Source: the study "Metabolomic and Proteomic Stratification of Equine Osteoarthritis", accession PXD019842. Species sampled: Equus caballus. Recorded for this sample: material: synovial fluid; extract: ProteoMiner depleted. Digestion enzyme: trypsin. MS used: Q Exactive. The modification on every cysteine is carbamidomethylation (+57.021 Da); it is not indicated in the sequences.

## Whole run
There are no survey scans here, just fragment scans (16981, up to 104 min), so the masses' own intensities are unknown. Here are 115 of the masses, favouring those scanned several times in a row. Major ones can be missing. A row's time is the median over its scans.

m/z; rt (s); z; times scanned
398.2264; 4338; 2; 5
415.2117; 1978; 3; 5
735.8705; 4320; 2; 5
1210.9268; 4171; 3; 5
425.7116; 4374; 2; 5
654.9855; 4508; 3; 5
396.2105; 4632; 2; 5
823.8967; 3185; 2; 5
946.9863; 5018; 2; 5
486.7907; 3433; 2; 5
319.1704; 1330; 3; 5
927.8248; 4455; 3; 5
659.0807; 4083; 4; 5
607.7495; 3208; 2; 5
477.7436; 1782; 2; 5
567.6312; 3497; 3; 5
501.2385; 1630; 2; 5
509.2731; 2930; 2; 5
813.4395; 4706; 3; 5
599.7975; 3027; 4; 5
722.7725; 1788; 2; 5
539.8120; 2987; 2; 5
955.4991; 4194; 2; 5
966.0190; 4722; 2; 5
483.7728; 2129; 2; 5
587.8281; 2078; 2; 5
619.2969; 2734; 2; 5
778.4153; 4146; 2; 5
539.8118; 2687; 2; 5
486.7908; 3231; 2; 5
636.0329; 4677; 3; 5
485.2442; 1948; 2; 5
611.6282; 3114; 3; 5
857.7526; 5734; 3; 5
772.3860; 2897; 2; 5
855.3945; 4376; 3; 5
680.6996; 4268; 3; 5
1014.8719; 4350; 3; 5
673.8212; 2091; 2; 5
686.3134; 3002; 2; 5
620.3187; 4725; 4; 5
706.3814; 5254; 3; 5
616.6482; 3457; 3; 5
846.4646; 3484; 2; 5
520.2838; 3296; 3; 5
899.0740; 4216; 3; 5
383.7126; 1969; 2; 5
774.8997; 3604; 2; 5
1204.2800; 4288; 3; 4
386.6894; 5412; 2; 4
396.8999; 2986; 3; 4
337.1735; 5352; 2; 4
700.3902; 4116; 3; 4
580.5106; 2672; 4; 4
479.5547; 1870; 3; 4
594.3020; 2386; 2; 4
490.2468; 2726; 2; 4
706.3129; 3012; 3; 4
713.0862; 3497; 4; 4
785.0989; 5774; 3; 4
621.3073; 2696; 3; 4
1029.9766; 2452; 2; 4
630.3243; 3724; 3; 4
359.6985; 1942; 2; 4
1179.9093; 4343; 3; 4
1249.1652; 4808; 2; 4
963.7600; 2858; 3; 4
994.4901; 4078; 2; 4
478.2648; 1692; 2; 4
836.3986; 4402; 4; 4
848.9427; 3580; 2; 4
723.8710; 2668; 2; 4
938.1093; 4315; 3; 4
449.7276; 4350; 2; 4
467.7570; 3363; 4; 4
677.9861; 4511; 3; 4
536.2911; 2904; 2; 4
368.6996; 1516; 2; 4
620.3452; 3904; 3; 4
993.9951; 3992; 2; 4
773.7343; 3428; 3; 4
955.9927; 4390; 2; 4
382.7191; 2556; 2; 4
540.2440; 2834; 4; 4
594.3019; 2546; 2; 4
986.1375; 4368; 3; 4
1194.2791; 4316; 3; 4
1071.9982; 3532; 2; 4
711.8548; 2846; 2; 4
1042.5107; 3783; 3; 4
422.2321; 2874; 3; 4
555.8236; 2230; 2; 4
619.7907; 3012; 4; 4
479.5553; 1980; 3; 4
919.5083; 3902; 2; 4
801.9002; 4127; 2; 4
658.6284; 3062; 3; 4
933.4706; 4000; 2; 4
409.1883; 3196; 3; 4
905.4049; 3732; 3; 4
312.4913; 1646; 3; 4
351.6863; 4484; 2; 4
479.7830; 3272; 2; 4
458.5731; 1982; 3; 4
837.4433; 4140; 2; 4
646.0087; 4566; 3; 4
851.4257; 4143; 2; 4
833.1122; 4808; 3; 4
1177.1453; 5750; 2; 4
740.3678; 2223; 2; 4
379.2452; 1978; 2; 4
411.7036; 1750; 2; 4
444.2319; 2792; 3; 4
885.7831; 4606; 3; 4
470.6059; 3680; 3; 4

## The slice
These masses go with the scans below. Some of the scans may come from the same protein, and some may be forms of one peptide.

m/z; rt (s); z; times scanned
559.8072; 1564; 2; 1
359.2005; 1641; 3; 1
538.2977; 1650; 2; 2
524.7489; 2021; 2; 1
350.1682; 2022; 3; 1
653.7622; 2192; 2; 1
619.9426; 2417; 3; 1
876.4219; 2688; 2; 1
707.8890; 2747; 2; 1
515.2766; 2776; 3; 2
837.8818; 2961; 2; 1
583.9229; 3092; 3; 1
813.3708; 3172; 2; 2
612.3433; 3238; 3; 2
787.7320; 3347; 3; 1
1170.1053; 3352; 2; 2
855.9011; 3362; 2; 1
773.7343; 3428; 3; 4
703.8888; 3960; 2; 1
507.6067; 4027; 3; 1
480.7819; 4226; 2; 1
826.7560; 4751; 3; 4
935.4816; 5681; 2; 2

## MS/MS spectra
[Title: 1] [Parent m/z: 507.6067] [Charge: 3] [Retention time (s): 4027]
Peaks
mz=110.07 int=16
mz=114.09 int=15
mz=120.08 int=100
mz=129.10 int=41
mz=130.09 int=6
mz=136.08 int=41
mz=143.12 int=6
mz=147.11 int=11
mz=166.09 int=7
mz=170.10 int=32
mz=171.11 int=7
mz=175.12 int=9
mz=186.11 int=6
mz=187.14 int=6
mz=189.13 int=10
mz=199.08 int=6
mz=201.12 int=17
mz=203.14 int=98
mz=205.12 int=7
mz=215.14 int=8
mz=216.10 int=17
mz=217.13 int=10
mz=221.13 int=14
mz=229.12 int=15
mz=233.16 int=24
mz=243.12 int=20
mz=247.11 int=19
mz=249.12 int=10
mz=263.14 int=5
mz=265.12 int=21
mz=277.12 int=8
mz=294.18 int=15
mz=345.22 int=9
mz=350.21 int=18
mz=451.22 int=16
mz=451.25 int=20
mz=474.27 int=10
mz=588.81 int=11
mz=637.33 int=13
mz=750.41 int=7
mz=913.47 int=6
Marked peaks: none made
Top hit: unknown

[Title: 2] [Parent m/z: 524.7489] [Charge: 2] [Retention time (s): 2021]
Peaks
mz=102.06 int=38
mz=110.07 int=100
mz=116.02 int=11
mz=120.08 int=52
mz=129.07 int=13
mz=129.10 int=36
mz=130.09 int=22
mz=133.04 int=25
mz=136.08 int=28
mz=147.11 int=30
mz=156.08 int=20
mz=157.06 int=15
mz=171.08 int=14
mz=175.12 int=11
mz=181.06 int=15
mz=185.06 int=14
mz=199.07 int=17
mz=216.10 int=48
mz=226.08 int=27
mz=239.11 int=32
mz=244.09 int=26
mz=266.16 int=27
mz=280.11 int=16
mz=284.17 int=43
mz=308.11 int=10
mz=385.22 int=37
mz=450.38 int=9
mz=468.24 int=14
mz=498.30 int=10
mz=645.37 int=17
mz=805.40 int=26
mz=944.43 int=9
Marked peaks:
- y1, 147.11
- y2, 284.17
- y3, 385.22
- y4, 498.30
- y5, 645.37
- y6, 805.40
- b2, 244.09
- y1-H2O, 129.10
- y1-NH3, 130.09
- y2-H2O, 266.16
- b2-H2O, 226.08
- a2, 216.10
- internal TH, 239.11
- internal CF-CO, 280.11
- internal CF, 308.11
- immonium E, 102.06
- immonium H, 110.07
- immonium F, 120.08
- immonium C(cam), 133.04
Top hit: NECFLTHK, probability 0.99
From: Albumin (ALB, P35747)

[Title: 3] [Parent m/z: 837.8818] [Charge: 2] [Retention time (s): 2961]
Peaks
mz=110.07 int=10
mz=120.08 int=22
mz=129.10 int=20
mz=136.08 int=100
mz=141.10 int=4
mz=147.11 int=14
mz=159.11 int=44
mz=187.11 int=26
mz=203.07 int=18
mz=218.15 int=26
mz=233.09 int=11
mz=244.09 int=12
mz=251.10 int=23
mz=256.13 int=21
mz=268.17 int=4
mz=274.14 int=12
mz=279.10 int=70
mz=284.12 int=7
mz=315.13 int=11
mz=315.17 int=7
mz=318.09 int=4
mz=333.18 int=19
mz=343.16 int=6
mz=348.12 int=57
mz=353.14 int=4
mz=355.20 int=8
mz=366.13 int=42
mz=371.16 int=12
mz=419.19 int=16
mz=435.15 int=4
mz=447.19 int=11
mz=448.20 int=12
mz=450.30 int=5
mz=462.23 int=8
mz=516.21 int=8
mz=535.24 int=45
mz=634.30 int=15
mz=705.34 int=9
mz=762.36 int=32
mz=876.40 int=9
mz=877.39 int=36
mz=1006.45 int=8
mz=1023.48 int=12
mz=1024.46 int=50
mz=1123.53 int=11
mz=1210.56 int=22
Marked peaks:
- y1, 147.11
- y2, 218.15
- y3, 333.18
- y4, 448.20
- y5, 535.24
- y6, 634.30
- y7, 705.34
- y8, 762.36
- y9, 877.39
- y10, 1024.46
- y11, 1123.53
- y12, 1210.56
- b2, 279.10
- b3, 366.13
- y1-H2O, 129.10
- y3-H2O, 315.17
- y10-H2O, 1006.45
- b3-H2O, 348.12
- b4-H2O, 447.19
- a2, 251.10
- internal SV-CO, 159.11
- internal SV, 187.11
- internal DS, 203.07
- internal N[+0.9840]GA, 244.09
- internal SVS-H2O, 256.13
- internal SVS, 274.14
- internal SDD, 318.09
- internal N[+0.9840]GAV, 343.16
- internal VFN[+0.9840]G, 419.19
- immonium F, 120.08
- immonium Y, 136.08
Top hit: YDSVSVFN[+0.9840]GAVSDDAK, probability 0.99
From: Procollagen C-endopeptidase enhancer (PCOLCE, F6WZ69)

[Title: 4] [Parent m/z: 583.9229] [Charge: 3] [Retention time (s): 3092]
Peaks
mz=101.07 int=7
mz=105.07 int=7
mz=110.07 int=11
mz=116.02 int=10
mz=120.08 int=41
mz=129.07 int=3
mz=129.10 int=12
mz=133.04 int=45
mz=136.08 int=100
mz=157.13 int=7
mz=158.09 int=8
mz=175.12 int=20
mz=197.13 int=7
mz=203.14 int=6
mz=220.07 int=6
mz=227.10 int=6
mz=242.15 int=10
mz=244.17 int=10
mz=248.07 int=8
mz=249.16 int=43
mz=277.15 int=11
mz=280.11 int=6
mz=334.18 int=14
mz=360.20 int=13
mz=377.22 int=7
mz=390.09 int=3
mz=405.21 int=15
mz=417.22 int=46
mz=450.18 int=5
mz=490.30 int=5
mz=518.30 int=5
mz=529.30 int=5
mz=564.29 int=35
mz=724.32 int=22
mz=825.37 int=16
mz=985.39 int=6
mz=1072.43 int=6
Marked peaks:
- y1, 175.12
- y3, 360.20
- y4, 417.22
- y5, 564.29
- y6, 724.32
- y7, 825.37
- y8, 985.39
- y9, 1072.43
- b2, 277.15
- b3, 334.18
- b4, 405.21
- b5, 518.30
- y1-NH3, 158.09
- a2, 249.16
- a4, 377.22
- a5, 490.30
- internal GA, 129.07
- internal CS-CO, 220.07
- internal LGA, 242.15
- internal CS, 248.07
- immonium Q, 101.07
- immonium F, 120.08
- immonium C(cam), 133.04
- immonium Y, 136.08
Top hit: YLGAICSCTCFGGQR, probability 0.99
From: Fibronectin (FN1, Q28377)

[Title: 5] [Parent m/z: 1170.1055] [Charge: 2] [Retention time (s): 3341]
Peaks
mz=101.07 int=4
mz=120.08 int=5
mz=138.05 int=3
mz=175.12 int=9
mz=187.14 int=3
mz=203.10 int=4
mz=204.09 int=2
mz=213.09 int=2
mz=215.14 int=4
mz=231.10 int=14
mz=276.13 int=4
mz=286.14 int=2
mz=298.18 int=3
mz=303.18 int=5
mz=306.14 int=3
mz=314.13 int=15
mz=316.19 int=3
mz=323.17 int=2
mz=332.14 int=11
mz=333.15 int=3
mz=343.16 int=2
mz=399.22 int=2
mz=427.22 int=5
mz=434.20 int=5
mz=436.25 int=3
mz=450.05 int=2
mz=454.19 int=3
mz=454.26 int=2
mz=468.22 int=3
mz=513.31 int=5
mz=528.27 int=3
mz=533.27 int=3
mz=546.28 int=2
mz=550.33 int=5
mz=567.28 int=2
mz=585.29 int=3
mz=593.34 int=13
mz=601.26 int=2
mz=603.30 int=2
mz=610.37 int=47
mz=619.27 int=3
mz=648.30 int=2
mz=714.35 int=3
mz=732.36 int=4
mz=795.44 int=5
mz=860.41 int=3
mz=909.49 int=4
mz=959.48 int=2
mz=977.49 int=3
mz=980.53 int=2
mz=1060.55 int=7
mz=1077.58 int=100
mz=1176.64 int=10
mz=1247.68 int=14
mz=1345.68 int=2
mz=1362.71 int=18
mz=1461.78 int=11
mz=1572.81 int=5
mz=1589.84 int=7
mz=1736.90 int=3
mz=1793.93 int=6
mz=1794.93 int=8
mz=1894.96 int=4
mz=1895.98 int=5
Marked peaks:
- y1, 175.12
- y2, 303.18
- y4, 513.31
- y5, 610.37
- y7, 795.44
- y8, 909.49
- y9, 980.53
- y10, 1077.58
- y11, 1176.64
- y12, 1247.68
- y13, 1362.71
- y14, 1461.78
- y15, 1589.84
- y16, 1736.90
- y17, 1793.93
- y18, 1894.96
- b2, 231.10
- b3, 332.14
- b5, 546.28
- b6, 603.30
- b9, 977.49
- y5-NH3, 593.34
- y10-NH3, 1060.55
- y13-NH3, 1345.68
- y15-NH3, 1572.81
- b2-H2O, 213.09
- b3-H2O, 314.13
- b4-H2O, 427.22
- b5-H2O, 528.27
- b6-H2O, 585.29
- b7-H2O, 732.36
- b8-H2O, 860.41
- b9-H2O, 959.48
- a2, 203.10
- internal TI-CO, 187.14
- internal TI, 215.14
- internal FQ, 276.13
- internal VDA, 286.14
- internal TIT-H2O, 298.18
- internal TGF, 306.14
- internal TIT, 316.19
- internal QPP, 323.17
- internal GFQ, 333.15
- internal QVD, 343.16
- internal TGFQ, 434.20
- internal QPPI, 436.25
- internal PANGQ, 468.22
- immonium Q, 101.07
- immonium F, 120.08
- y17 M+1, 1794.93
- y18 M+1, 1895.98
Top hit: TETITGFQVDAVPANGQPPIQR, probability 0.99
From: Fibronectin (FN1, Q28377)

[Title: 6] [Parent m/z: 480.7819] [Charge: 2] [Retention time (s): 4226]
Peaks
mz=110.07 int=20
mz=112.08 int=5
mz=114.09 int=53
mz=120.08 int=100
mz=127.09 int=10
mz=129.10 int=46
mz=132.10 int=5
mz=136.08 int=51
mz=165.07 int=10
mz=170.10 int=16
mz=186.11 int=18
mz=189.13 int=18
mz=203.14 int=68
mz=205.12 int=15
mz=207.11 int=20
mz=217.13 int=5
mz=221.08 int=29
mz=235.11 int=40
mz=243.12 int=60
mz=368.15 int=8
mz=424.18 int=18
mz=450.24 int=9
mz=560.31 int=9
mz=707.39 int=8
Marked peaks: none made
Top hit: unassigned

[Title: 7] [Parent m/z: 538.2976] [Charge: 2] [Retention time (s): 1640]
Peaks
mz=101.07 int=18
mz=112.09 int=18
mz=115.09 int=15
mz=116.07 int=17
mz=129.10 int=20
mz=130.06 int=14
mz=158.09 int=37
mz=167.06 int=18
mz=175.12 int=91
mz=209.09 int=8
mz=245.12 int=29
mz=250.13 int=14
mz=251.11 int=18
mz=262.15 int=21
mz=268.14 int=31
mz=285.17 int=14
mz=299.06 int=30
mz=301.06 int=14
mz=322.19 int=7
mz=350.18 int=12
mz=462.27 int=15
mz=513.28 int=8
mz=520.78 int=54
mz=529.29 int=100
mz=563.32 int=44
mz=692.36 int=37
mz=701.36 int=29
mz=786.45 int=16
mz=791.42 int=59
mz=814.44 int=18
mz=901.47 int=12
Marked peaks:
- y1, 175.12
- y2, 262.15
- y4, 462.27
- y5, 563.32
- y6, 692.36
- y7, 791.42
- b2, 285.17
- b4, 513.28
- b6, 701.36
- b7, 814.44
- b8, 901.47
- y1-NH3, 158.09
- y2-NH3, 245.12
- b2-NH3, 268.14
- a1, 101.07
- a7, 786.45
- precursor-H2O(2+), 529.29
- immonium R-NH3, 112.09
Top hit: QRVETSISR, probability 0.99
From: C4a anaphylatoxin (LOC100059239, A0A9L0R7H5)

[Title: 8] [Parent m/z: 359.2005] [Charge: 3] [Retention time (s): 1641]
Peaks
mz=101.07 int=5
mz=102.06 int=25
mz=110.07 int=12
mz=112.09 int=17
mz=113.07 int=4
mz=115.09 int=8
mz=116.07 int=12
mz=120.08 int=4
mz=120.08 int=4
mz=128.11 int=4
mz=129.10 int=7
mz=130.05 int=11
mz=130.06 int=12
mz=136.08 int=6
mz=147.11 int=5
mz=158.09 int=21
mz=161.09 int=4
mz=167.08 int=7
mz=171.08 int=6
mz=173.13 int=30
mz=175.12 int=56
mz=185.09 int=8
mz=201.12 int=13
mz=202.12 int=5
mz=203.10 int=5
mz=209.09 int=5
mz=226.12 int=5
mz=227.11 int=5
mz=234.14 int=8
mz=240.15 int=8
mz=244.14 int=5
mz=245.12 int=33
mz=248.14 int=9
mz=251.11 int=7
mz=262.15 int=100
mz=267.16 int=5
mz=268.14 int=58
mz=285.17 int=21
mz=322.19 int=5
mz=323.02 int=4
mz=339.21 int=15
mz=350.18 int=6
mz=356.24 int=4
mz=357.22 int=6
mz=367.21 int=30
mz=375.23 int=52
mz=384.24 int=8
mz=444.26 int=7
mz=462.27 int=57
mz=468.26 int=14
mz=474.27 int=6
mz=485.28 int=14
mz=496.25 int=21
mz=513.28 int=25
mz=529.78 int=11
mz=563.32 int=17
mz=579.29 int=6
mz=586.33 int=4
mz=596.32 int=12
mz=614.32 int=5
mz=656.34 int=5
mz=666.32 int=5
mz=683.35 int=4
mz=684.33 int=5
The same neutral mass as scan 7, in a different charge state and at about the same time. The peaks in common include that scan's b2, b4, y1, y2, y4 and y5.
Marked peaks:
- y1, 175.12
- y2, 262.15
- y3, 375.23
- y4, 462.27
- y5, 563.32
- y8(2+), 474.27
- b2, 285.17
- b3, 384.24
- b4, 513.28
- b5, 614.32
- y1-NH3, 158.09
- y2-H2O, 244.14
- y2-NH3, 245.12
- y3-H2O, 357.22
- y4-H2O, 444.26
- b2-H2O, 267.16
- b2-NH3, 268.14
- b3-NH3, 367.21
- b4-NH3, 496.25
- b4-H2O(2+), 248.14
- b5-H2O, 596.32
- b6-H2O, 683.35
- b6-NH3, 684.33
- a1, 101.07
- a3, 356.24
- a4, 485.28
- a5, 586.33
- internal SI-CO, 173.13
- internal SI, 201.12
- immonium E, 102.06
- immonium R-NH3, 112.09
Top hit: QRVETSISR, probability 0.99
From: C4a anaphylatoxin (LOC100059239, A0A9L0R7H5)

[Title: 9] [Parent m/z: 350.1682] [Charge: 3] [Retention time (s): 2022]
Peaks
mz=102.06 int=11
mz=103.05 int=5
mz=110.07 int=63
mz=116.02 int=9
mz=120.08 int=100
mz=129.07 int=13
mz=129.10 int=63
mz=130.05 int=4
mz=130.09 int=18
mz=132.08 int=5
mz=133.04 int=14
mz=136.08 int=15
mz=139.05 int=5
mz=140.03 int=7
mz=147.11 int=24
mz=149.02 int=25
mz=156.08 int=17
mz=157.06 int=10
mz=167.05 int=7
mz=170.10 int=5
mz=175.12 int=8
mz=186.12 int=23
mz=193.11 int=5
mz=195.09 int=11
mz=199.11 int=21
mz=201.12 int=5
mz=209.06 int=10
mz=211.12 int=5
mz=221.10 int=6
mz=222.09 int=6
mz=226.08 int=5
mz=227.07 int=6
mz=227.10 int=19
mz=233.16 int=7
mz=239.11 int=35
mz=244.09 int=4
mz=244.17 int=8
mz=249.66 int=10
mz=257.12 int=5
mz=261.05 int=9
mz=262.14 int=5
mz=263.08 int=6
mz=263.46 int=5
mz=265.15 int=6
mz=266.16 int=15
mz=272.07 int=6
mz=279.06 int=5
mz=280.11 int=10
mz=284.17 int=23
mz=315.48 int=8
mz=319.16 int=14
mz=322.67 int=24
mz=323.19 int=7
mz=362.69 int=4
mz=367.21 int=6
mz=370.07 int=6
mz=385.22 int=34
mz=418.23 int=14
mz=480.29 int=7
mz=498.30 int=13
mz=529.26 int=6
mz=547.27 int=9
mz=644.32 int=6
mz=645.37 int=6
Same neutral mass as scan 2, in a different charge state and at about the same time. Shared peaks include scan 2's b2, y1, y2, y3, y4 and y5.
Marked peaks:
- y1, 147.11
- y2, 284.17
- y3, 385.22
- y3(2+), 193.11
- y4, 498.30
- y4(2+), 249.66
- y5, 645.37
- y5(2+), 323.19
- b2, 244.09
- y1-H2O, 129.10
- y1-NH3, 130.09
- y2-H2O, 266.16
- y3-H2O, 367.21
- y4-H2O, 480.29
- b2-H2O, 226.08
- b2-NH3, 227.07
- immonium E, 102.06
- immonium H, 110.07
- immonium F, 120.08
- immonium C(cam), 133.04
Top hit: NECFLTHK, probability 0.99
From: Albumin (ALB, P35747)

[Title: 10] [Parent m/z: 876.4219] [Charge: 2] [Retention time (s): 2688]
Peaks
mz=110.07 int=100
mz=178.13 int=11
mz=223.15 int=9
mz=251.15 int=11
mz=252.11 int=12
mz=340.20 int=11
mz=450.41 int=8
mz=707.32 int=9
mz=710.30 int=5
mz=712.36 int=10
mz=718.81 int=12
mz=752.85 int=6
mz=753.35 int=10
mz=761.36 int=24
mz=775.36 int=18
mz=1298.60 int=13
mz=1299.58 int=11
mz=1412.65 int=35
Marked peaks:
- y3, 340.20
- b6, 712.36
- b11, 1298.60
- b12, 1412.65
- b13(2+), 775.36
- internal HL-CO, 223.15
- internal HL, 251.15
- internal NH, 252.11
- immonium H, 110.07
Top hit: LPESERLPCSENHLA, probability 0.80
From: Albumin (ALB, P35747), if the peptide is right

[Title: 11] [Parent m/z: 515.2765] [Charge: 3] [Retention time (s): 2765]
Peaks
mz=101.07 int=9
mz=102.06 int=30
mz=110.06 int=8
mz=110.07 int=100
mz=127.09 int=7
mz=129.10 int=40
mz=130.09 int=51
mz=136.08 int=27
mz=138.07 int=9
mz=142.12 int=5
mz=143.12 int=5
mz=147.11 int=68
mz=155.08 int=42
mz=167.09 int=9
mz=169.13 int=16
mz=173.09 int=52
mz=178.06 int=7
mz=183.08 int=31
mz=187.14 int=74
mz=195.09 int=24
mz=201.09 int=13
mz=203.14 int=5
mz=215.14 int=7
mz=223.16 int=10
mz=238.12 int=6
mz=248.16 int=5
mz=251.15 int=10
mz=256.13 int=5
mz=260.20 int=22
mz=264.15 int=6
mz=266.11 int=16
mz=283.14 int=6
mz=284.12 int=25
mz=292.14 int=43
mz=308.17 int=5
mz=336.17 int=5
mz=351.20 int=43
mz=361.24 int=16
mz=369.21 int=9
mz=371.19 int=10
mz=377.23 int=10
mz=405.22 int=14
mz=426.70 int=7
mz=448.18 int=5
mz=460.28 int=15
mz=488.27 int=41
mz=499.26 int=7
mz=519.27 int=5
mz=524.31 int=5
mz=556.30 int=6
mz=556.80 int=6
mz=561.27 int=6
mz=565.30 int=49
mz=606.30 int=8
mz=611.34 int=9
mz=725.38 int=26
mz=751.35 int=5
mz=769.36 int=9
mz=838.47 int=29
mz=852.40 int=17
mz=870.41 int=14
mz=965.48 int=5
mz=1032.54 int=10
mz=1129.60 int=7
Marked peaks:
- y1, 147.11
- y2, 260.20
- y3, 361.24
- y4, 524.31
- y5, 611.34
- y6, 725.38
- y7, 838.47
- y8(2+), 488.27
- y9, 1032.54
- y10, 1129.60
- y10(2+), 565.30
- b2, 201.09
- y1-H2O, 129.10
- y1-NH3, 130.09
- y10-H2O(2+), 556.30
- b2-H2O, 183.08
- b3-H2O, 284.12
- a1, 102.06
- a2, 173.09
- internal PG-CO, 127.09
- internal PG, 155.08
- internal GH-CO, 167.09
- internal TI-CO, 187.14
- internal GH, 195.09
- internal TI, 215.14
- internal HL-CO, 223.16
- internal HL, 251.15
- internal PGH, 292.14
- internal GHL, 308.17
- internal TIPG, 369.21
- internal IPGH, 405.22
- internal PGHLN, 519.27
- internal PGHLNS, 606.30
- immonium H, 110.07
- immonium Y, 136.08
- y10-H2O(2+) M+1, 556.80
Top hit: EATIPGHLNSYTIK, probability 0.99
From: Fibronectin (FN1, Q28377)

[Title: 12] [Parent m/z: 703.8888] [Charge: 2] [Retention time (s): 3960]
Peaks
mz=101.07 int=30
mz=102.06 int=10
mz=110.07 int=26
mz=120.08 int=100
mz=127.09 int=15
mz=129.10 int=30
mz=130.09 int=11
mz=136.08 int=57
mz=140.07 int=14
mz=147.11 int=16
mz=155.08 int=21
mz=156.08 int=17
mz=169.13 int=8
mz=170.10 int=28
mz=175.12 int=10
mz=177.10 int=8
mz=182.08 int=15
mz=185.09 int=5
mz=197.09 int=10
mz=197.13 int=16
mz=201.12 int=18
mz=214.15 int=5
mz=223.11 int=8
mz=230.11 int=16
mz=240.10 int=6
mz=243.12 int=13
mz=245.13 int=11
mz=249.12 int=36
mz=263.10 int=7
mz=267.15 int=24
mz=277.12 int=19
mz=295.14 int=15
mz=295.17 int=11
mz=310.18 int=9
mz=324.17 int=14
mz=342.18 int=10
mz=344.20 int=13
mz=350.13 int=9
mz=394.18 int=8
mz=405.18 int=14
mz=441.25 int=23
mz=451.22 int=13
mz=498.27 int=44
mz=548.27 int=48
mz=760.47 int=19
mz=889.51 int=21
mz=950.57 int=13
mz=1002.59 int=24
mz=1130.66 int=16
Marked peaks:
- y1, 182.08
- y2, 295.17
- y6, 760.47
- y7, 889.51
- y8, 1002.59
- y9, 1130.66
- b2, 277.12
- b3, 405.18
- b8-H2O(2+), 498.27
- a2, 249.12
- internal PV-CO, 169.13
- internal PV, 197.13
- immonium Q, 101.07
- immonium E, 102.06
- immonium F, 120.08
- immonium Y, 136.08
Top hit: FEQLELRPVLY, probability 0.99
From: C4a anaphylatoxin (LOC100059239, A0A9L0R7H5)

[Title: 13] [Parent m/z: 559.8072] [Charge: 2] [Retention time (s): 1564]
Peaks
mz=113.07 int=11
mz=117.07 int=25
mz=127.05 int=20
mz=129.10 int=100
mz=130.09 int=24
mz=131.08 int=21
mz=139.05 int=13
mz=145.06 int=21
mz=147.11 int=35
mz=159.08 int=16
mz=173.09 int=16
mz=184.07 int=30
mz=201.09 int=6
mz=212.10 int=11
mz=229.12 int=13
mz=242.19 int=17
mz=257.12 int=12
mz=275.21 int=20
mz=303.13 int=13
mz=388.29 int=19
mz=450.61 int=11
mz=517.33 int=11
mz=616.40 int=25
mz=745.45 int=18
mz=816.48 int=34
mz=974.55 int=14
Marked peaks:
- y1, 147.11
- y2, 275.21
- y3, 388.29
- y4, 517.33
- y5, 616.40
- y6, 745.45
- y7, 816.48
- y9, 974.55
- b2, 145.06
- b4, 303.13
- y1-H2O, 129.10
- y1-NH3, 130.09
- b2-H2O, 127.05
- b3-H2O, 184.07
- a2, 117.07
- internal GT-CO, 131.08
- internal GT, 159.08
- internal TA, 173.09
- internal AE, 201.09
- internal EV, 229.12
- internal LK, 242.19
Top hit: GSGTAEVELKK, probability 0.99
From: Pyruvate kinase (PKM, A0A3Q2I196)

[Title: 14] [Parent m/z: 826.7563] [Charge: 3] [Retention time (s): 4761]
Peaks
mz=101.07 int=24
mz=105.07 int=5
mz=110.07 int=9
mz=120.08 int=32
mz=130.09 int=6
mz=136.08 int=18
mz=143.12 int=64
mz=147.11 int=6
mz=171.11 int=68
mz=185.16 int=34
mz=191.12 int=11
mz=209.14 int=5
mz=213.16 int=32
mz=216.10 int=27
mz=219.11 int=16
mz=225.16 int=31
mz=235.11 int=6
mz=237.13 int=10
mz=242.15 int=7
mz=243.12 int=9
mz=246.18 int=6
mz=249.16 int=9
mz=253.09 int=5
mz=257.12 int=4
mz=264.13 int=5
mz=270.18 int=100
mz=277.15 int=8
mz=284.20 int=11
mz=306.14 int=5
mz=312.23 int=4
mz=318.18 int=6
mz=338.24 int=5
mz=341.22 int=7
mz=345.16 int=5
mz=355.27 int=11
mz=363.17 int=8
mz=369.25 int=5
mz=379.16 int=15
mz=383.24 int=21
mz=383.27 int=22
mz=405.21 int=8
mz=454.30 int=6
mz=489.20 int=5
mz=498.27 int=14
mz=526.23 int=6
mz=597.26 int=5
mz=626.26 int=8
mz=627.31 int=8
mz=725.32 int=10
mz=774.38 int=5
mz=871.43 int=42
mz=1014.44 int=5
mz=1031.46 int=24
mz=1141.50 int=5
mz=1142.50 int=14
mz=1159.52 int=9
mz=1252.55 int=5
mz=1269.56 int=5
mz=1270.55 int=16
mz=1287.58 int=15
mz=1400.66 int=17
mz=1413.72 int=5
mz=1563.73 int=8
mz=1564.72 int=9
Marked peaks:
- y1, 147.11
- y2, 246.18
- y3, 383.24
- y4, 498.27
- y5, 627.31
- y6, 774.38
- y7, 871.43
- y8, 1031.46
- y9, 1159.52
- y10, 1287.58
- y11, 1400.66
- y12, 1563.73
- b2, 171.11
- b3, 270.18
- b4, 383.27
- y1-NH3, 130.09
- y8-NH3, 1014.44
- y9-H2O, 1141.50
- y9-NH3, 1142.50
- y10-H2O, 1269.56
- y10-NH3, 1270.55
- a2, 143.12
- a4, 355.27
- internal LV-CO, 185.16
- internal AF-CO, 191.12
- internal HV-CO, 209.14
- internal LV, 213.16
- internal SQ, 216.10
- internal AF, 219.11
- internal FS, 235.11
- internal HV, 237.13
- internal LQ, 242.15
- internal YL-CO, 249.16
- internal DH, 253.09
- internal QQ, 257.12
- internal YL, 277.15
- internal LVA, 284.20
- internal AFS, 306.14
- internal VLV, 312.23
- internal VAF, 318.18
- internal FSQ-H2O, 345.16
- internal FSQ, 363.17
- internal SQY, 379.16
- internal QYL, 405.21
- internal PFED, 489.20
- internal FSQY, 526.23
- internal PFEDH, 626.26
- internal PFEDHV, 725.32
- immonium Q, 101.07
- immonium H, 110.07
- immonium F, 120.08
- immonium Y, 136.08
- y12 M+1, 1564.72
Top hit: GLVLVAFSQYLQQCPFEDHVK, probability 0.99
From: Albumin (ALB, P35747)

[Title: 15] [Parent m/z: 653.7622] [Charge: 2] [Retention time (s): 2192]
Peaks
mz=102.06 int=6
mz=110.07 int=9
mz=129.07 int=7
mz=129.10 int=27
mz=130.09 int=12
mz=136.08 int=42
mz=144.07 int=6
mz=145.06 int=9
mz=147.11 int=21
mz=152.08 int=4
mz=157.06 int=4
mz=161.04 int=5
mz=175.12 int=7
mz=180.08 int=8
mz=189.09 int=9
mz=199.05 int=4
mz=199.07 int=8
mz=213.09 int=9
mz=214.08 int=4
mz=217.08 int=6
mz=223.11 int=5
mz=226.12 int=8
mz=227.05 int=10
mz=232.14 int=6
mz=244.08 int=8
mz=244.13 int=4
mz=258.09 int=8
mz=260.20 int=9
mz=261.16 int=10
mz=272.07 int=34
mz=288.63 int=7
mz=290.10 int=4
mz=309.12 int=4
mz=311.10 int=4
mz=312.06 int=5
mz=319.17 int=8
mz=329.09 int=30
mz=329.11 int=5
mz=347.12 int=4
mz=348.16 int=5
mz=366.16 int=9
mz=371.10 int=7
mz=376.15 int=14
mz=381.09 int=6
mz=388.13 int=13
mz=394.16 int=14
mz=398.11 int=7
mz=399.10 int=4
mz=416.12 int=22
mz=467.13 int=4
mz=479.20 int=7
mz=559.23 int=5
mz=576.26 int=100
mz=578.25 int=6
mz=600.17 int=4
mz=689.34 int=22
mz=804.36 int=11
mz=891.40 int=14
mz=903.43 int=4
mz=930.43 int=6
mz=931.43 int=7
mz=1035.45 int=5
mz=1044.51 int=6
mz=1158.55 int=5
Marked peaks:
- y1, 175.12
- y2, 232.14
- y3, 319.17
- y4, 479.20
- y5, 576.26
- y6, 689.34
- y7, 804.36
- y8, 891.40
- y10, 1035.45
- b2, 272.07
- b3, 329.09
- b4, 416.12
- y5-NH3, 559.23
- b3-NH3, 312.06
- b4-H2O, 398.11
- b4-NH3, 399.10
- b6-H2O, 600.17
- a2, 244.08
- a4, 388.13
- internal GS, 145.06
- internal PC, 258.09
- internal SSD, 290.10
- internal GSSD, 347.12
Top hit: CQ[-17.0265]GSSDLPCSGR, probability 0.90
From: Integrin beta-like protein 1 (ITGBL1, A0A9L0SZM1)

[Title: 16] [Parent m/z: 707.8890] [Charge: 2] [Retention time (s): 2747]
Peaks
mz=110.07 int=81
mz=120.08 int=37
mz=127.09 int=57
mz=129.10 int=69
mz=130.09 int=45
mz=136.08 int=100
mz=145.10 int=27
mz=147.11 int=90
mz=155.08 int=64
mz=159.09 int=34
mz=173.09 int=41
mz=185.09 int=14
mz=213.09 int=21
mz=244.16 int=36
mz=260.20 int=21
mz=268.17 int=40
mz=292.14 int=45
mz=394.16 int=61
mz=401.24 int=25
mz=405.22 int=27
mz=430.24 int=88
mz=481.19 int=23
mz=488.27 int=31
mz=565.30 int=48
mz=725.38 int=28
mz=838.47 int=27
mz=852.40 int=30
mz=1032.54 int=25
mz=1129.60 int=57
Against scan 11, this peptide measures about 129.04 Da lighter. The peaks in common include that scan's y1, y2, y6, y7, y8(2+), y9, y10 and y10(2+).
Marked peaks:
- y1, 147.11
- y2, 260.20
- y6, 725.38
- y7, 838.47
- y8(2+), 488.27
- y9, 1032.54
- y10, 1129.60
- y10(2+), 565.30
- b2, 173.09
- y1-H2O, 129.10
- y1-NH3, 130.09
- b2-H2O, 155.08
- b3-H2O, 268.17
- a2, 145.10
- internal PGH, 292.14
- internal IPGH, 405.22
- immonium H, 110.07
- immonium Y, 136.08
Top hit: ATIPGHLNSYTIK, probability 0.99
From: Fibronectin (FN1, Q28377)

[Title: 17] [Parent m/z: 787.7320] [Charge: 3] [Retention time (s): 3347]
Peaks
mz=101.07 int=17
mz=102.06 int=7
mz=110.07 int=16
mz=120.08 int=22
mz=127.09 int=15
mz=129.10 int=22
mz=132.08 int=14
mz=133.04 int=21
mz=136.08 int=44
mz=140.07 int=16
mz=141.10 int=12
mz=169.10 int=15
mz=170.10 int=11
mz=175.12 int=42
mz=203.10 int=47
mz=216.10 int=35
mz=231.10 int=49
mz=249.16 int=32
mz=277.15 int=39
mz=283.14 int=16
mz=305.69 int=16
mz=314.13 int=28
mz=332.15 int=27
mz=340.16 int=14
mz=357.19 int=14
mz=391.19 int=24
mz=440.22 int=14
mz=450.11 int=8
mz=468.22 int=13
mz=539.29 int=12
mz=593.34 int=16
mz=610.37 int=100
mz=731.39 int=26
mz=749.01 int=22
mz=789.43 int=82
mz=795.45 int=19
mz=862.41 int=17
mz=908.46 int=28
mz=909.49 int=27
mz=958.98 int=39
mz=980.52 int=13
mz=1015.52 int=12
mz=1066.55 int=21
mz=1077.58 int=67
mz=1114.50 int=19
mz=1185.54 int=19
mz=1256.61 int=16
Relative to scan 5, this peptide measures about 21.98 Da heavier. Shared peaks include scan 5's b2, b3, y1, y5, y7, y8, y9 and y10.
Marked peaks:
- y1, 175.12
- y5, 610.37
- y5(2+), 305.69
- y7, 795.45
- y8, 909.49
- y9, 980.52
- y10, 1077.58
- y10(2+), 539.29
- y17(2+), 908.46
- y18(2+), 958.98
- y19(2+), 1015.52
- b2, 231.10
- b3, 332.15
- b10, 1114.50
- b11, 1185.54
- y5-NH3, 593.34
- b3-H2O, 314.13
- a2, 203.10
- internal PA-CO, 141.10
- internal PA, 169.10
- internal PAN, 283.14
- internal PANG, 340.16
- internal PANGQ, 468.22
- immonium Q, 101.07
- immonium E, 102.06
- immonium F, 120.08
Top hit: TETITGFQVDAVPANGQPPIQR with a sodium ion in place of a proton (+21.982 Da) (unlocalised), probability 0.90
From: Fibronectin (FN1, Q28377)

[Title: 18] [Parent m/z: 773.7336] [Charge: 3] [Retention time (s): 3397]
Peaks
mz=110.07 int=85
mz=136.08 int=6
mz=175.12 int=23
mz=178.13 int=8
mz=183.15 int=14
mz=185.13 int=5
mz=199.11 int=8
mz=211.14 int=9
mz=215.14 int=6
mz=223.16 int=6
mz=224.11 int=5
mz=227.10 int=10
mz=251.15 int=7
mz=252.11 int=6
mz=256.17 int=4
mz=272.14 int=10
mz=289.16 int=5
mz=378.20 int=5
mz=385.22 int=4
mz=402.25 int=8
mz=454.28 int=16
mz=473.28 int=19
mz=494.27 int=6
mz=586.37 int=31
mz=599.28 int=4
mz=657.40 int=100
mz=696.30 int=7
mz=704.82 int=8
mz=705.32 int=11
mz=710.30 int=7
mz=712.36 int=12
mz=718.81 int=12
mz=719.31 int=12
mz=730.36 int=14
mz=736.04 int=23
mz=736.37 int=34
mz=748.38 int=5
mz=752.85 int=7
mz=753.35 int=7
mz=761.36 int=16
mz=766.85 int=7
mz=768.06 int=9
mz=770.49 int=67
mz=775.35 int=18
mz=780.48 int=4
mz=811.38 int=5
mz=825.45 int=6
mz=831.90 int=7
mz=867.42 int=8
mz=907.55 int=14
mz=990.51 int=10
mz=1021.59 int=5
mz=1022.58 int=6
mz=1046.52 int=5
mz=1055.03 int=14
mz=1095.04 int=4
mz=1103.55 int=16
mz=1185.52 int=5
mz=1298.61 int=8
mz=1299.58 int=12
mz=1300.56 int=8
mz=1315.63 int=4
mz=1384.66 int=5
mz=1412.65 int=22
Marked peaks:
- y1, 175.12
- y2, 289.16
- y3, 402.25
- y4, 473.28
- y5, 586.37
- y6, 657.40
- y7, 770.49
- y8, 907.55
- y8(2+), 454.28
- y9, 1021.59
- y17(2+), 990.51
- y18(2+), 1055.03
- y19(2+), 1103.55
- y19(3+), 736.04
- b2, 211.14
- b6, 712.36
- b7, 825.45
- b11, 1298.61
- b12, 1412.65
- b14(2+), 831.90
- b15(2+), 867.42
- y2-NH3, 272.14
- y3-NH3, 385.22
- y18-NH3(2+), 1046.52
- y19-NH3(2+), 1095.04
- b13-NH3(2+), 766.85
- a2, 183.15
- a12, 1384.66
- precursor-NH3(3+), 768.06
- internal LA, 185.13
- internal PE-CO, 199.11
- internal HL-CO, 223.16
- internal NH-CO, 224.11
- internal PE, 227.10
- internal HL, 251.15
- internal NH, 252.11
- internal ALA, 256.17
- internal PESER, 599.28
- immonium H, 110.07
- y19(3+) M+1, 736.37
Top hit: LPESERLPCSENHLALALNR, probability 0.99
From: Albumin (ALB, P35747)

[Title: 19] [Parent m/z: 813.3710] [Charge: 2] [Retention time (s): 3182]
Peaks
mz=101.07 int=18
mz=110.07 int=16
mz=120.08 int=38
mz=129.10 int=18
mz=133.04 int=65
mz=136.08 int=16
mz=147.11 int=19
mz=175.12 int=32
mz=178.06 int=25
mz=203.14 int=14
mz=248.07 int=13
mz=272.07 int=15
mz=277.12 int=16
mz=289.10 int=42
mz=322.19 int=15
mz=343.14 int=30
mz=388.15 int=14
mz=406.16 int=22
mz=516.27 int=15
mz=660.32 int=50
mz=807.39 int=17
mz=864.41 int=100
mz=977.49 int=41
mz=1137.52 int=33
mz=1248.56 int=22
Marked peaks:
- y1, 175.12
- y2, 322.19
- y4, 516.27
- y6, 660.32
- y7, 807.39
- y8, 864.41
- y9, 977.49
- y10, 1137.52
- y11-NH3, 1248.56
- b3-H2O, 343.14
- internal SC, 248.07
- internal CQ, 289.10
- immonium Q, 101.07
- immonium H, 110.07
- immonium F, 120.08
- immonium C(cam), 133.04
Top hit: LSCQCLGFGSGHFR, probability 0.99
From: Fibronectin (FN1, Q28377)

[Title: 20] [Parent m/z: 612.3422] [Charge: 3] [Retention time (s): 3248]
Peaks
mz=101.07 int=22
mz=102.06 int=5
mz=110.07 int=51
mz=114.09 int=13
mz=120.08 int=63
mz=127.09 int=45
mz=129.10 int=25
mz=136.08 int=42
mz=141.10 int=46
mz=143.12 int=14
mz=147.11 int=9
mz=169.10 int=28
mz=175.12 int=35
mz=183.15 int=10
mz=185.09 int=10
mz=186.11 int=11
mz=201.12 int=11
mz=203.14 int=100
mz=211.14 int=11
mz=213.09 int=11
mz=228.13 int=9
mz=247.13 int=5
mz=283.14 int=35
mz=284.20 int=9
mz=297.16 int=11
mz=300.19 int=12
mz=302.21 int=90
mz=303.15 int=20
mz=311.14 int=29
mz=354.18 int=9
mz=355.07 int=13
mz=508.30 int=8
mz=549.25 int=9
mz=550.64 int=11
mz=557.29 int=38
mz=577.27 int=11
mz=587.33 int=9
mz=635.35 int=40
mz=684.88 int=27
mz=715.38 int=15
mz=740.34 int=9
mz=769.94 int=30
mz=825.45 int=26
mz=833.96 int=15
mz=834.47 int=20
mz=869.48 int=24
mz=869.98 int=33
Marked peaks:
- y1, 175.12
- y11(2+), 635.35
- y12(2+), 684.88
- y14(2+), 769.94
- y15(2+), 833.96
- y16(2+), 869.48
- b2, 169.10
- b3, 297.16
- b4, 354.18
- y4-NH3, 508.30
- a2, 141.10
- immonium Q, 101.07
- immonium E, 102.06
- y15(2+) M+1, 834.47
- y16(2+) M+1, 869.98
Top hit: PAQGIVTTLENVSPPRR, probability 0.99
From: Fibronectin (FN1, Q28377)

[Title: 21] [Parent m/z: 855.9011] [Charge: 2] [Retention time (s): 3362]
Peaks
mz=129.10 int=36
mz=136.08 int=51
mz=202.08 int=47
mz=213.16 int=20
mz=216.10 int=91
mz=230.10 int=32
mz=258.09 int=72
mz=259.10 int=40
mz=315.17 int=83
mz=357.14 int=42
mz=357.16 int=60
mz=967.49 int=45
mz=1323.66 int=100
Marked peaks:
- y8, 967.49
- y11, 1323.66
- b2, 202.08
- b3, 259.10
- internal PCV, 357.16
- immonium Y, 136.08
Top hit: SNGEPCVLPFTYNGR, probability 0.90
From: Fibronectin (FN1, Q28377)

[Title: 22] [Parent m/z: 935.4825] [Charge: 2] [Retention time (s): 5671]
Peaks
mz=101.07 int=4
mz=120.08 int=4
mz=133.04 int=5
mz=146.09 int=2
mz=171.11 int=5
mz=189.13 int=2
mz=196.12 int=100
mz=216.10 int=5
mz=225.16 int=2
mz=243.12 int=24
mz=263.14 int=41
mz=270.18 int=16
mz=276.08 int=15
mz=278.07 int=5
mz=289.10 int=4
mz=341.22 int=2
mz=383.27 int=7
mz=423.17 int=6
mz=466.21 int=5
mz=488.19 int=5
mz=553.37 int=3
Against scan 14, the neutral mass is about 608.30 Da lighter. Shared peaks include scan 14's b2, b3 and b4. Shifted by that mass: that scan's y7 to 263.14 (y2 here), y8 to 423.17 (y3 here).
Marked peaks:
- y2, 263.14
- y3, 423.17
- b2, 171.11
- b3, 270.18
- b4, 383.27
- b6, 553.37
- immonium Q, 101.07
- immonium F, 120.08
- immonium C(cam), 133.04
Top hit: GLVLVAFSQYLQQCPF, probability 0.90
From: Albumin (ALB, P35747)

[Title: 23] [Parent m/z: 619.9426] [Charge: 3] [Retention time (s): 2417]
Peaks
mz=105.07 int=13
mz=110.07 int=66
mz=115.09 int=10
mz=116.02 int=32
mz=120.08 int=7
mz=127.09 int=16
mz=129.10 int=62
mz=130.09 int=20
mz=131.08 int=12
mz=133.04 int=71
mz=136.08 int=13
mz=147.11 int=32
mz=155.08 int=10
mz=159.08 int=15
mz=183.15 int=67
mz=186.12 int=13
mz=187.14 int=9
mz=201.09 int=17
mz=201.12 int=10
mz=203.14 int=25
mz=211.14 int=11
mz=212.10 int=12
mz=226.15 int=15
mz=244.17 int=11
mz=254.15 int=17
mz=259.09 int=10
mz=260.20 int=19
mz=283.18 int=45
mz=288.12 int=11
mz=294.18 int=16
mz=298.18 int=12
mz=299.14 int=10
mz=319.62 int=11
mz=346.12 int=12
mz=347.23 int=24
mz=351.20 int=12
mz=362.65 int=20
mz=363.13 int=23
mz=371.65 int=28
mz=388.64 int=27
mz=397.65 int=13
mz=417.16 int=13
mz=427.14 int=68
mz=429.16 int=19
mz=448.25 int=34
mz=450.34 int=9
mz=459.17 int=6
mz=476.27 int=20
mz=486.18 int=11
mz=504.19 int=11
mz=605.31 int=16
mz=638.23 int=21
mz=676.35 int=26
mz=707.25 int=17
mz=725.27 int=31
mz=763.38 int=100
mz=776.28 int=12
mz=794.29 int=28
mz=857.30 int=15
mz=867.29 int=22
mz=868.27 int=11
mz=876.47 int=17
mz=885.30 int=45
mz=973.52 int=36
Marked peaks:
- y1, 147.11
- y2, 260.20
- y3, 347.23
- y4, 476.27
- y5, 605.31
- y6, 676.35
- y7, 763.38
- y8, 876.47
- y9, 973.52
- b3, 427.14
- b5, 638.23
- b5(2+), 319.62
- b6, 725.27
- b6(2+), 363.13
- b7, 885.30
- y1-H2O, 129.10
- y1-NH3, 130.09
- b6-H2O, 707.25
- b7-H2O, 867.29
- b7-NH3, 868.27
- a1, 133.04
- a7, 857.30
- internal SA-CO, 131.08
- internal SA, 159.08
- internal PL-CO, 183.15
- internal AE, 201.09
- internal LS, 201.12
- internal PL, 211.14
- internal PN, 212.10
- internal EE, 259.09
- internal SAE, 288.12
- internal PLS, 298.18
- internal PNS, 299.14
- internal EES, 346.12
- internal SAEE, 417.16
- internal PNSC, 459.17
- immonium H, 110.07
Top hit: CEHPNSCPLSAEESIK, probability 0.99
From: Integrin beta-like protein 1 (ITGBL1, A0A9L0SZM1)

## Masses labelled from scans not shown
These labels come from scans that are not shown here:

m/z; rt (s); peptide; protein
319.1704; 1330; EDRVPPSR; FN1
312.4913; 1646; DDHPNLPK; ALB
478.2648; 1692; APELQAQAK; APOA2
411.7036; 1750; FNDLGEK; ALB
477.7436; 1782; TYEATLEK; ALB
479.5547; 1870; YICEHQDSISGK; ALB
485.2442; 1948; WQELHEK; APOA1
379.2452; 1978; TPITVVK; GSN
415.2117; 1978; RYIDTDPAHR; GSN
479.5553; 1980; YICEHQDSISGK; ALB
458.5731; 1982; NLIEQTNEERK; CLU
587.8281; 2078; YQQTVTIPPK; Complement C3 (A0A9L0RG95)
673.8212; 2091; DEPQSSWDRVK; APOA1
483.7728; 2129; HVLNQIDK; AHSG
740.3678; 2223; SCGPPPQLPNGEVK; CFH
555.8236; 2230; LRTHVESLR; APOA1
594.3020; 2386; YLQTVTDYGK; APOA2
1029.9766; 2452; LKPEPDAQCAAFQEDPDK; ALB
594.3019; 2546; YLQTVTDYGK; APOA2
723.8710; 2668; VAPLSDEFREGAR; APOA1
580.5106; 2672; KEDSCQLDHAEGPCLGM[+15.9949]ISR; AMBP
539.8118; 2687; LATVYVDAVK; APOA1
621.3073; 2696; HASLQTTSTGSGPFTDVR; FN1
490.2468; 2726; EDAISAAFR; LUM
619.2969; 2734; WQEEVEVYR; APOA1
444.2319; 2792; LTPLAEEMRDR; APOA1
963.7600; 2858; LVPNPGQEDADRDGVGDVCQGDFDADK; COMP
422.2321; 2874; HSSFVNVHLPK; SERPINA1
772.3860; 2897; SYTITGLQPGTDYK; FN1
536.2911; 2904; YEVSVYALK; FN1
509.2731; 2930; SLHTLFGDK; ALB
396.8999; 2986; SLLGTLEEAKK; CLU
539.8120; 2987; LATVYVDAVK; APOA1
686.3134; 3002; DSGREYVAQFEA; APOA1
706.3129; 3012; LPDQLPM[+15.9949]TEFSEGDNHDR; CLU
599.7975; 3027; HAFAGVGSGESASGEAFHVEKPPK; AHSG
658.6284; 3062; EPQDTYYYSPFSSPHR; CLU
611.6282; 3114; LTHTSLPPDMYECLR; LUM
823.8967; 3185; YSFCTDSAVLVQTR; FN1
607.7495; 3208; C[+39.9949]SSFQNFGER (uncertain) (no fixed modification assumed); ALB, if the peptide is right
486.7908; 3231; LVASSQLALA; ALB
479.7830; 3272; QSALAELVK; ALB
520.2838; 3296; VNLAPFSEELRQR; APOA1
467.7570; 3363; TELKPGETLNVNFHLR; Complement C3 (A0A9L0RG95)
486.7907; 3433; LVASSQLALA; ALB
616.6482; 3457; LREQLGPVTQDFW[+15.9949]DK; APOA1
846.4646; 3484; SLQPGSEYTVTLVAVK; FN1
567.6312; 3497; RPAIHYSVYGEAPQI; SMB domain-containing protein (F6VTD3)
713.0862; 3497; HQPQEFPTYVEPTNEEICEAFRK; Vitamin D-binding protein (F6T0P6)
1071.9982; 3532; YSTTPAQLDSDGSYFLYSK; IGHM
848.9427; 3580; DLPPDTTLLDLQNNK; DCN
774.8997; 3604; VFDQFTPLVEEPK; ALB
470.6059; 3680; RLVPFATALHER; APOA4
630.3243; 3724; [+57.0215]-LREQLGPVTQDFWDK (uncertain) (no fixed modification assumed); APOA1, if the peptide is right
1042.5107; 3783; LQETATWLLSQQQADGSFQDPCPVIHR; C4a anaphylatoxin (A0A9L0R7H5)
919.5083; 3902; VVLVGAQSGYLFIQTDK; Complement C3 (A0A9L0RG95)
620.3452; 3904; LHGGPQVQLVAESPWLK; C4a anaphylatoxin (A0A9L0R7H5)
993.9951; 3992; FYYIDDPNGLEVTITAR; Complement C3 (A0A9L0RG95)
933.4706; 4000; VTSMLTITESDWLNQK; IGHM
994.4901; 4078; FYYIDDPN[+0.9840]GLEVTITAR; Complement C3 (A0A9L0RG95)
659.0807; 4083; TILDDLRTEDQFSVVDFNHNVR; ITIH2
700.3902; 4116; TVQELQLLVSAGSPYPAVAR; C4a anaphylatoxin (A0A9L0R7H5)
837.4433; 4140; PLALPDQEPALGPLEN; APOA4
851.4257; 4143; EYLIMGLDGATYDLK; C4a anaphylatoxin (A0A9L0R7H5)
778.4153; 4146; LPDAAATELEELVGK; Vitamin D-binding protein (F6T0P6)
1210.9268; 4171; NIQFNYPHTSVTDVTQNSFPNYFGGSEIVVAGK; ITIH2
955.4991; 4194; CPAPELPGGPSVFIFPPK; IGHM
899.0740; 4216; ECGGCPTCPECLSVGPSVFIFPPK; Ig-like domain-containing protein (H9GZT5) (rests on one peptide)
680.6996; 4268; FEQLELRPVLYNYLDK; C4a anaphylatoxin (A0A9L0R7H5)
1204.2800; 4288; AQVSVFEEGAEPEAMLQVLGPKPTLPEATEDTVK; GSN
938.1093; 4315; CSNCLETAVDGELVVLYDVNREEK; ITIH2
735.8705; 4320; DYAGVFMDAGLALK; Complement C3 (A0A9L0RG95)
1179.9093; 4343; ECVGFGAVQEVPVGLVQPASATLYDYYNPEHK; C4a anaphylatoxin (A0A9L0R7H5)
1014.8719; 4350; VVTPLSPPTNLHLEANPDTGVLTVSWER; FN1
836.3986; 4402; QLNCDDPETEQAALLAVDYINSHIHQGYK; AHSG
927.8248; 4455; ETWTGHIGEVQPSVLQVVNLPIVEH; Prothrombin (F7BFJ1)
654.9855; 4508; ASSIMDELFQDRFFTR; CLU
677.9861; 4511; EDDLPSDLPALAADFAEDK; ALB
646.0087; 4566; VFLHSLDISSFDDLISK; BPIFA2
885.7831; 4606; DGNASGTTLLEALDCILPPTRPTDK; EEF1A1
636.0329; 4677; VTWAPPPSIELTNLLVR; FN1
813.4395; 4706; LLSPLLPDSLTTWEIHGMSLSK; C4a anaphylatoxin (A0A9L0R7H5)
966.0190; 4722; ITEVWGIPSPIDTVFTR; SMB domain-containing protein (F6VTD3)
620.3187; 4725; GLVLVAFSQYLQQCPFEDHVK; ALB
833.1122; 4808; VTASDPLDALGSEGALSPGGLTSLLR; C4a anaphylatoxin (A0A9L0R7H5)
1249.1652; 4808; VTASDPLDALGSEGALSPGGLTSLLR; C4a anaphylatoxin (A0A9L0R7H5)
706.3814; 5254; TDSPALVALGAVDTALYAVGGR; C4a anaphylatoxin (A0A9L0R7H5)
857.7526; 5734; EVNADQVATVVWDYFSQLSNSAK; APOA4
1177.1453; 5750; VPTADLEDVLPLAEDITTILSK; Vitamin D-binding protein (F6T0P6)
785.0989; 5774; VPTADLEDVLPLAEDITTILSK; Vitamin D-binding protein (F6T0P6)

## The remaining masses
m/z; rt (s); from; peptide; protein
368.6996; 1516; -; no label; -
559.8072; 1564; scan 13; GSGTAEVELKK; PKM
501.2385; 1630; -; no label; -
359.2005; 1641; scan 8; QRVETSISR; C4a anaphylatoxin (A0A9L0R7H5)
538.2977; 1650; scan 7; QRVETSISR; C4a anaphylatoxin (A0A9L0R7H5)
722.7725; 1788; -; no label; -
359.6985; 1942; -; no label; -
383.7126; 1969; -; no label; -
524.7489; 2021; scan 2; NECFLTHK; ALB
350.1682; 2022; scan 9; NECFLTHK; ALB
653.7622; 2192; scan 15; CQ[-17.0265]GSSDLPCSGR; ITGBL1
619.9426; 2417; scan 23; CEHPNSCPLSAEESIK; ITGBL1
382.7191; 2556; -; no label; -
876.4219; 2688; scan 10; LPESERLPCSENHLA (uncertain); ALB, if the peptide is right
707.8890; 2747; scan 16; ATIPGHLNSYTIK; FN1
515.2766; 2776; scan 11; EATIPGHLNSYTIK; FN1
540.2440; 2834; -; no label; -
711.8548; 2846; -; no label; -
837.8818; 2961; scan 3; YDSVSVFN[+0.9840]GAVSDDAK; PCOLCE
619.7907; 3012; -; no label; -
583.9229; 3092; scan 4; YLGAICSCTCFGGQR; FN1
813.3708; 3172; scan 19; LSCQCLGFGSGHFR; FN1
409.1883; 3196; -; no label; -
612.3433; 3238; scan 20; PAQGIVTTLENVSPPRR; FN1
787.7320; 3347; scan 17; TETITGFQVDAVPANGQPPIQR and a sodium ion in place of a proton (+21.982 Da), position not fixed by the fragments; FN1
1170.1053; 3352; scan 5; TETITGFQVDAVPANGQPPIQR; FN1
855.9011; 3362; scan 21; SNGEPCVLPFTYNGR; FN1
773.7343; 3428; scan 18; LPESERLPCSENHLALALNR; ALB
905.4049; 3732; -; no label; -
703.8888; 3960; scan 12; FEQLELRPVLY; C4a anaphylatoxin (A0A9L0R7H5)
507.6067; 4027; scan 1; no label; -
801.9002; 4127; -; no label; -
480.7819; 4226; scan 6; no label; -
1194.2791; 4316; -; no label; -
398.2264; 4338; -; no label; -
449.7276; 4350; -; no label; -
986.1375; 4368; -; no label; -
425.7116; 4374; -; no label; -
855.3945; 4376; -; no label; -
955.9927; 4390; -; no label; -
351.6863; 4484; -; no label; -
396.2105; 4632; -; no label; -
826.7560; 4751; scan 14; GLVLVAFSQYLQQCPFEDHVK; ALB
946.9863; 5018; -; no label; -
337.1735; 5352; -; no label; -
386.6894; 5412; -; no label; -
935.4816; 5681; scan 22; GLVLVAFSQYLQQCPF; ALB

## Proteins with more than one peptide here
- Scans 2, 9, 14, 18 and 22: 4 peptides of Albumin (ALB, P35747). These scans cover residues 45-65, 123-130 and 463-482 of its 607 residues. Scan 10 may belong here too.
- Scans 4, 5, 11, 16, 17, 19, 20 and 21: 7 peptides of Fibronectin (FN1, Q28377). These scans cover residues 355-369, 656-669, 1894-1910, 1929-1950, 2322-2335 and 2403-2417 of its 2477 residues.
- Scans 7, 8 and 12: 2 peptides of C4a anaphylatoxin (LOC100059239, A0A9L0R7H5). These scans cover residues 846-856 and 1166-1174 of its 1744 residues.
- Scans 15 and 23: 2 peptides of Integrin beta-like protein 1 (ITGBL1, A0A9L0SZM1). These scans cover residues 310-325 and 327-338 of its 494 residues.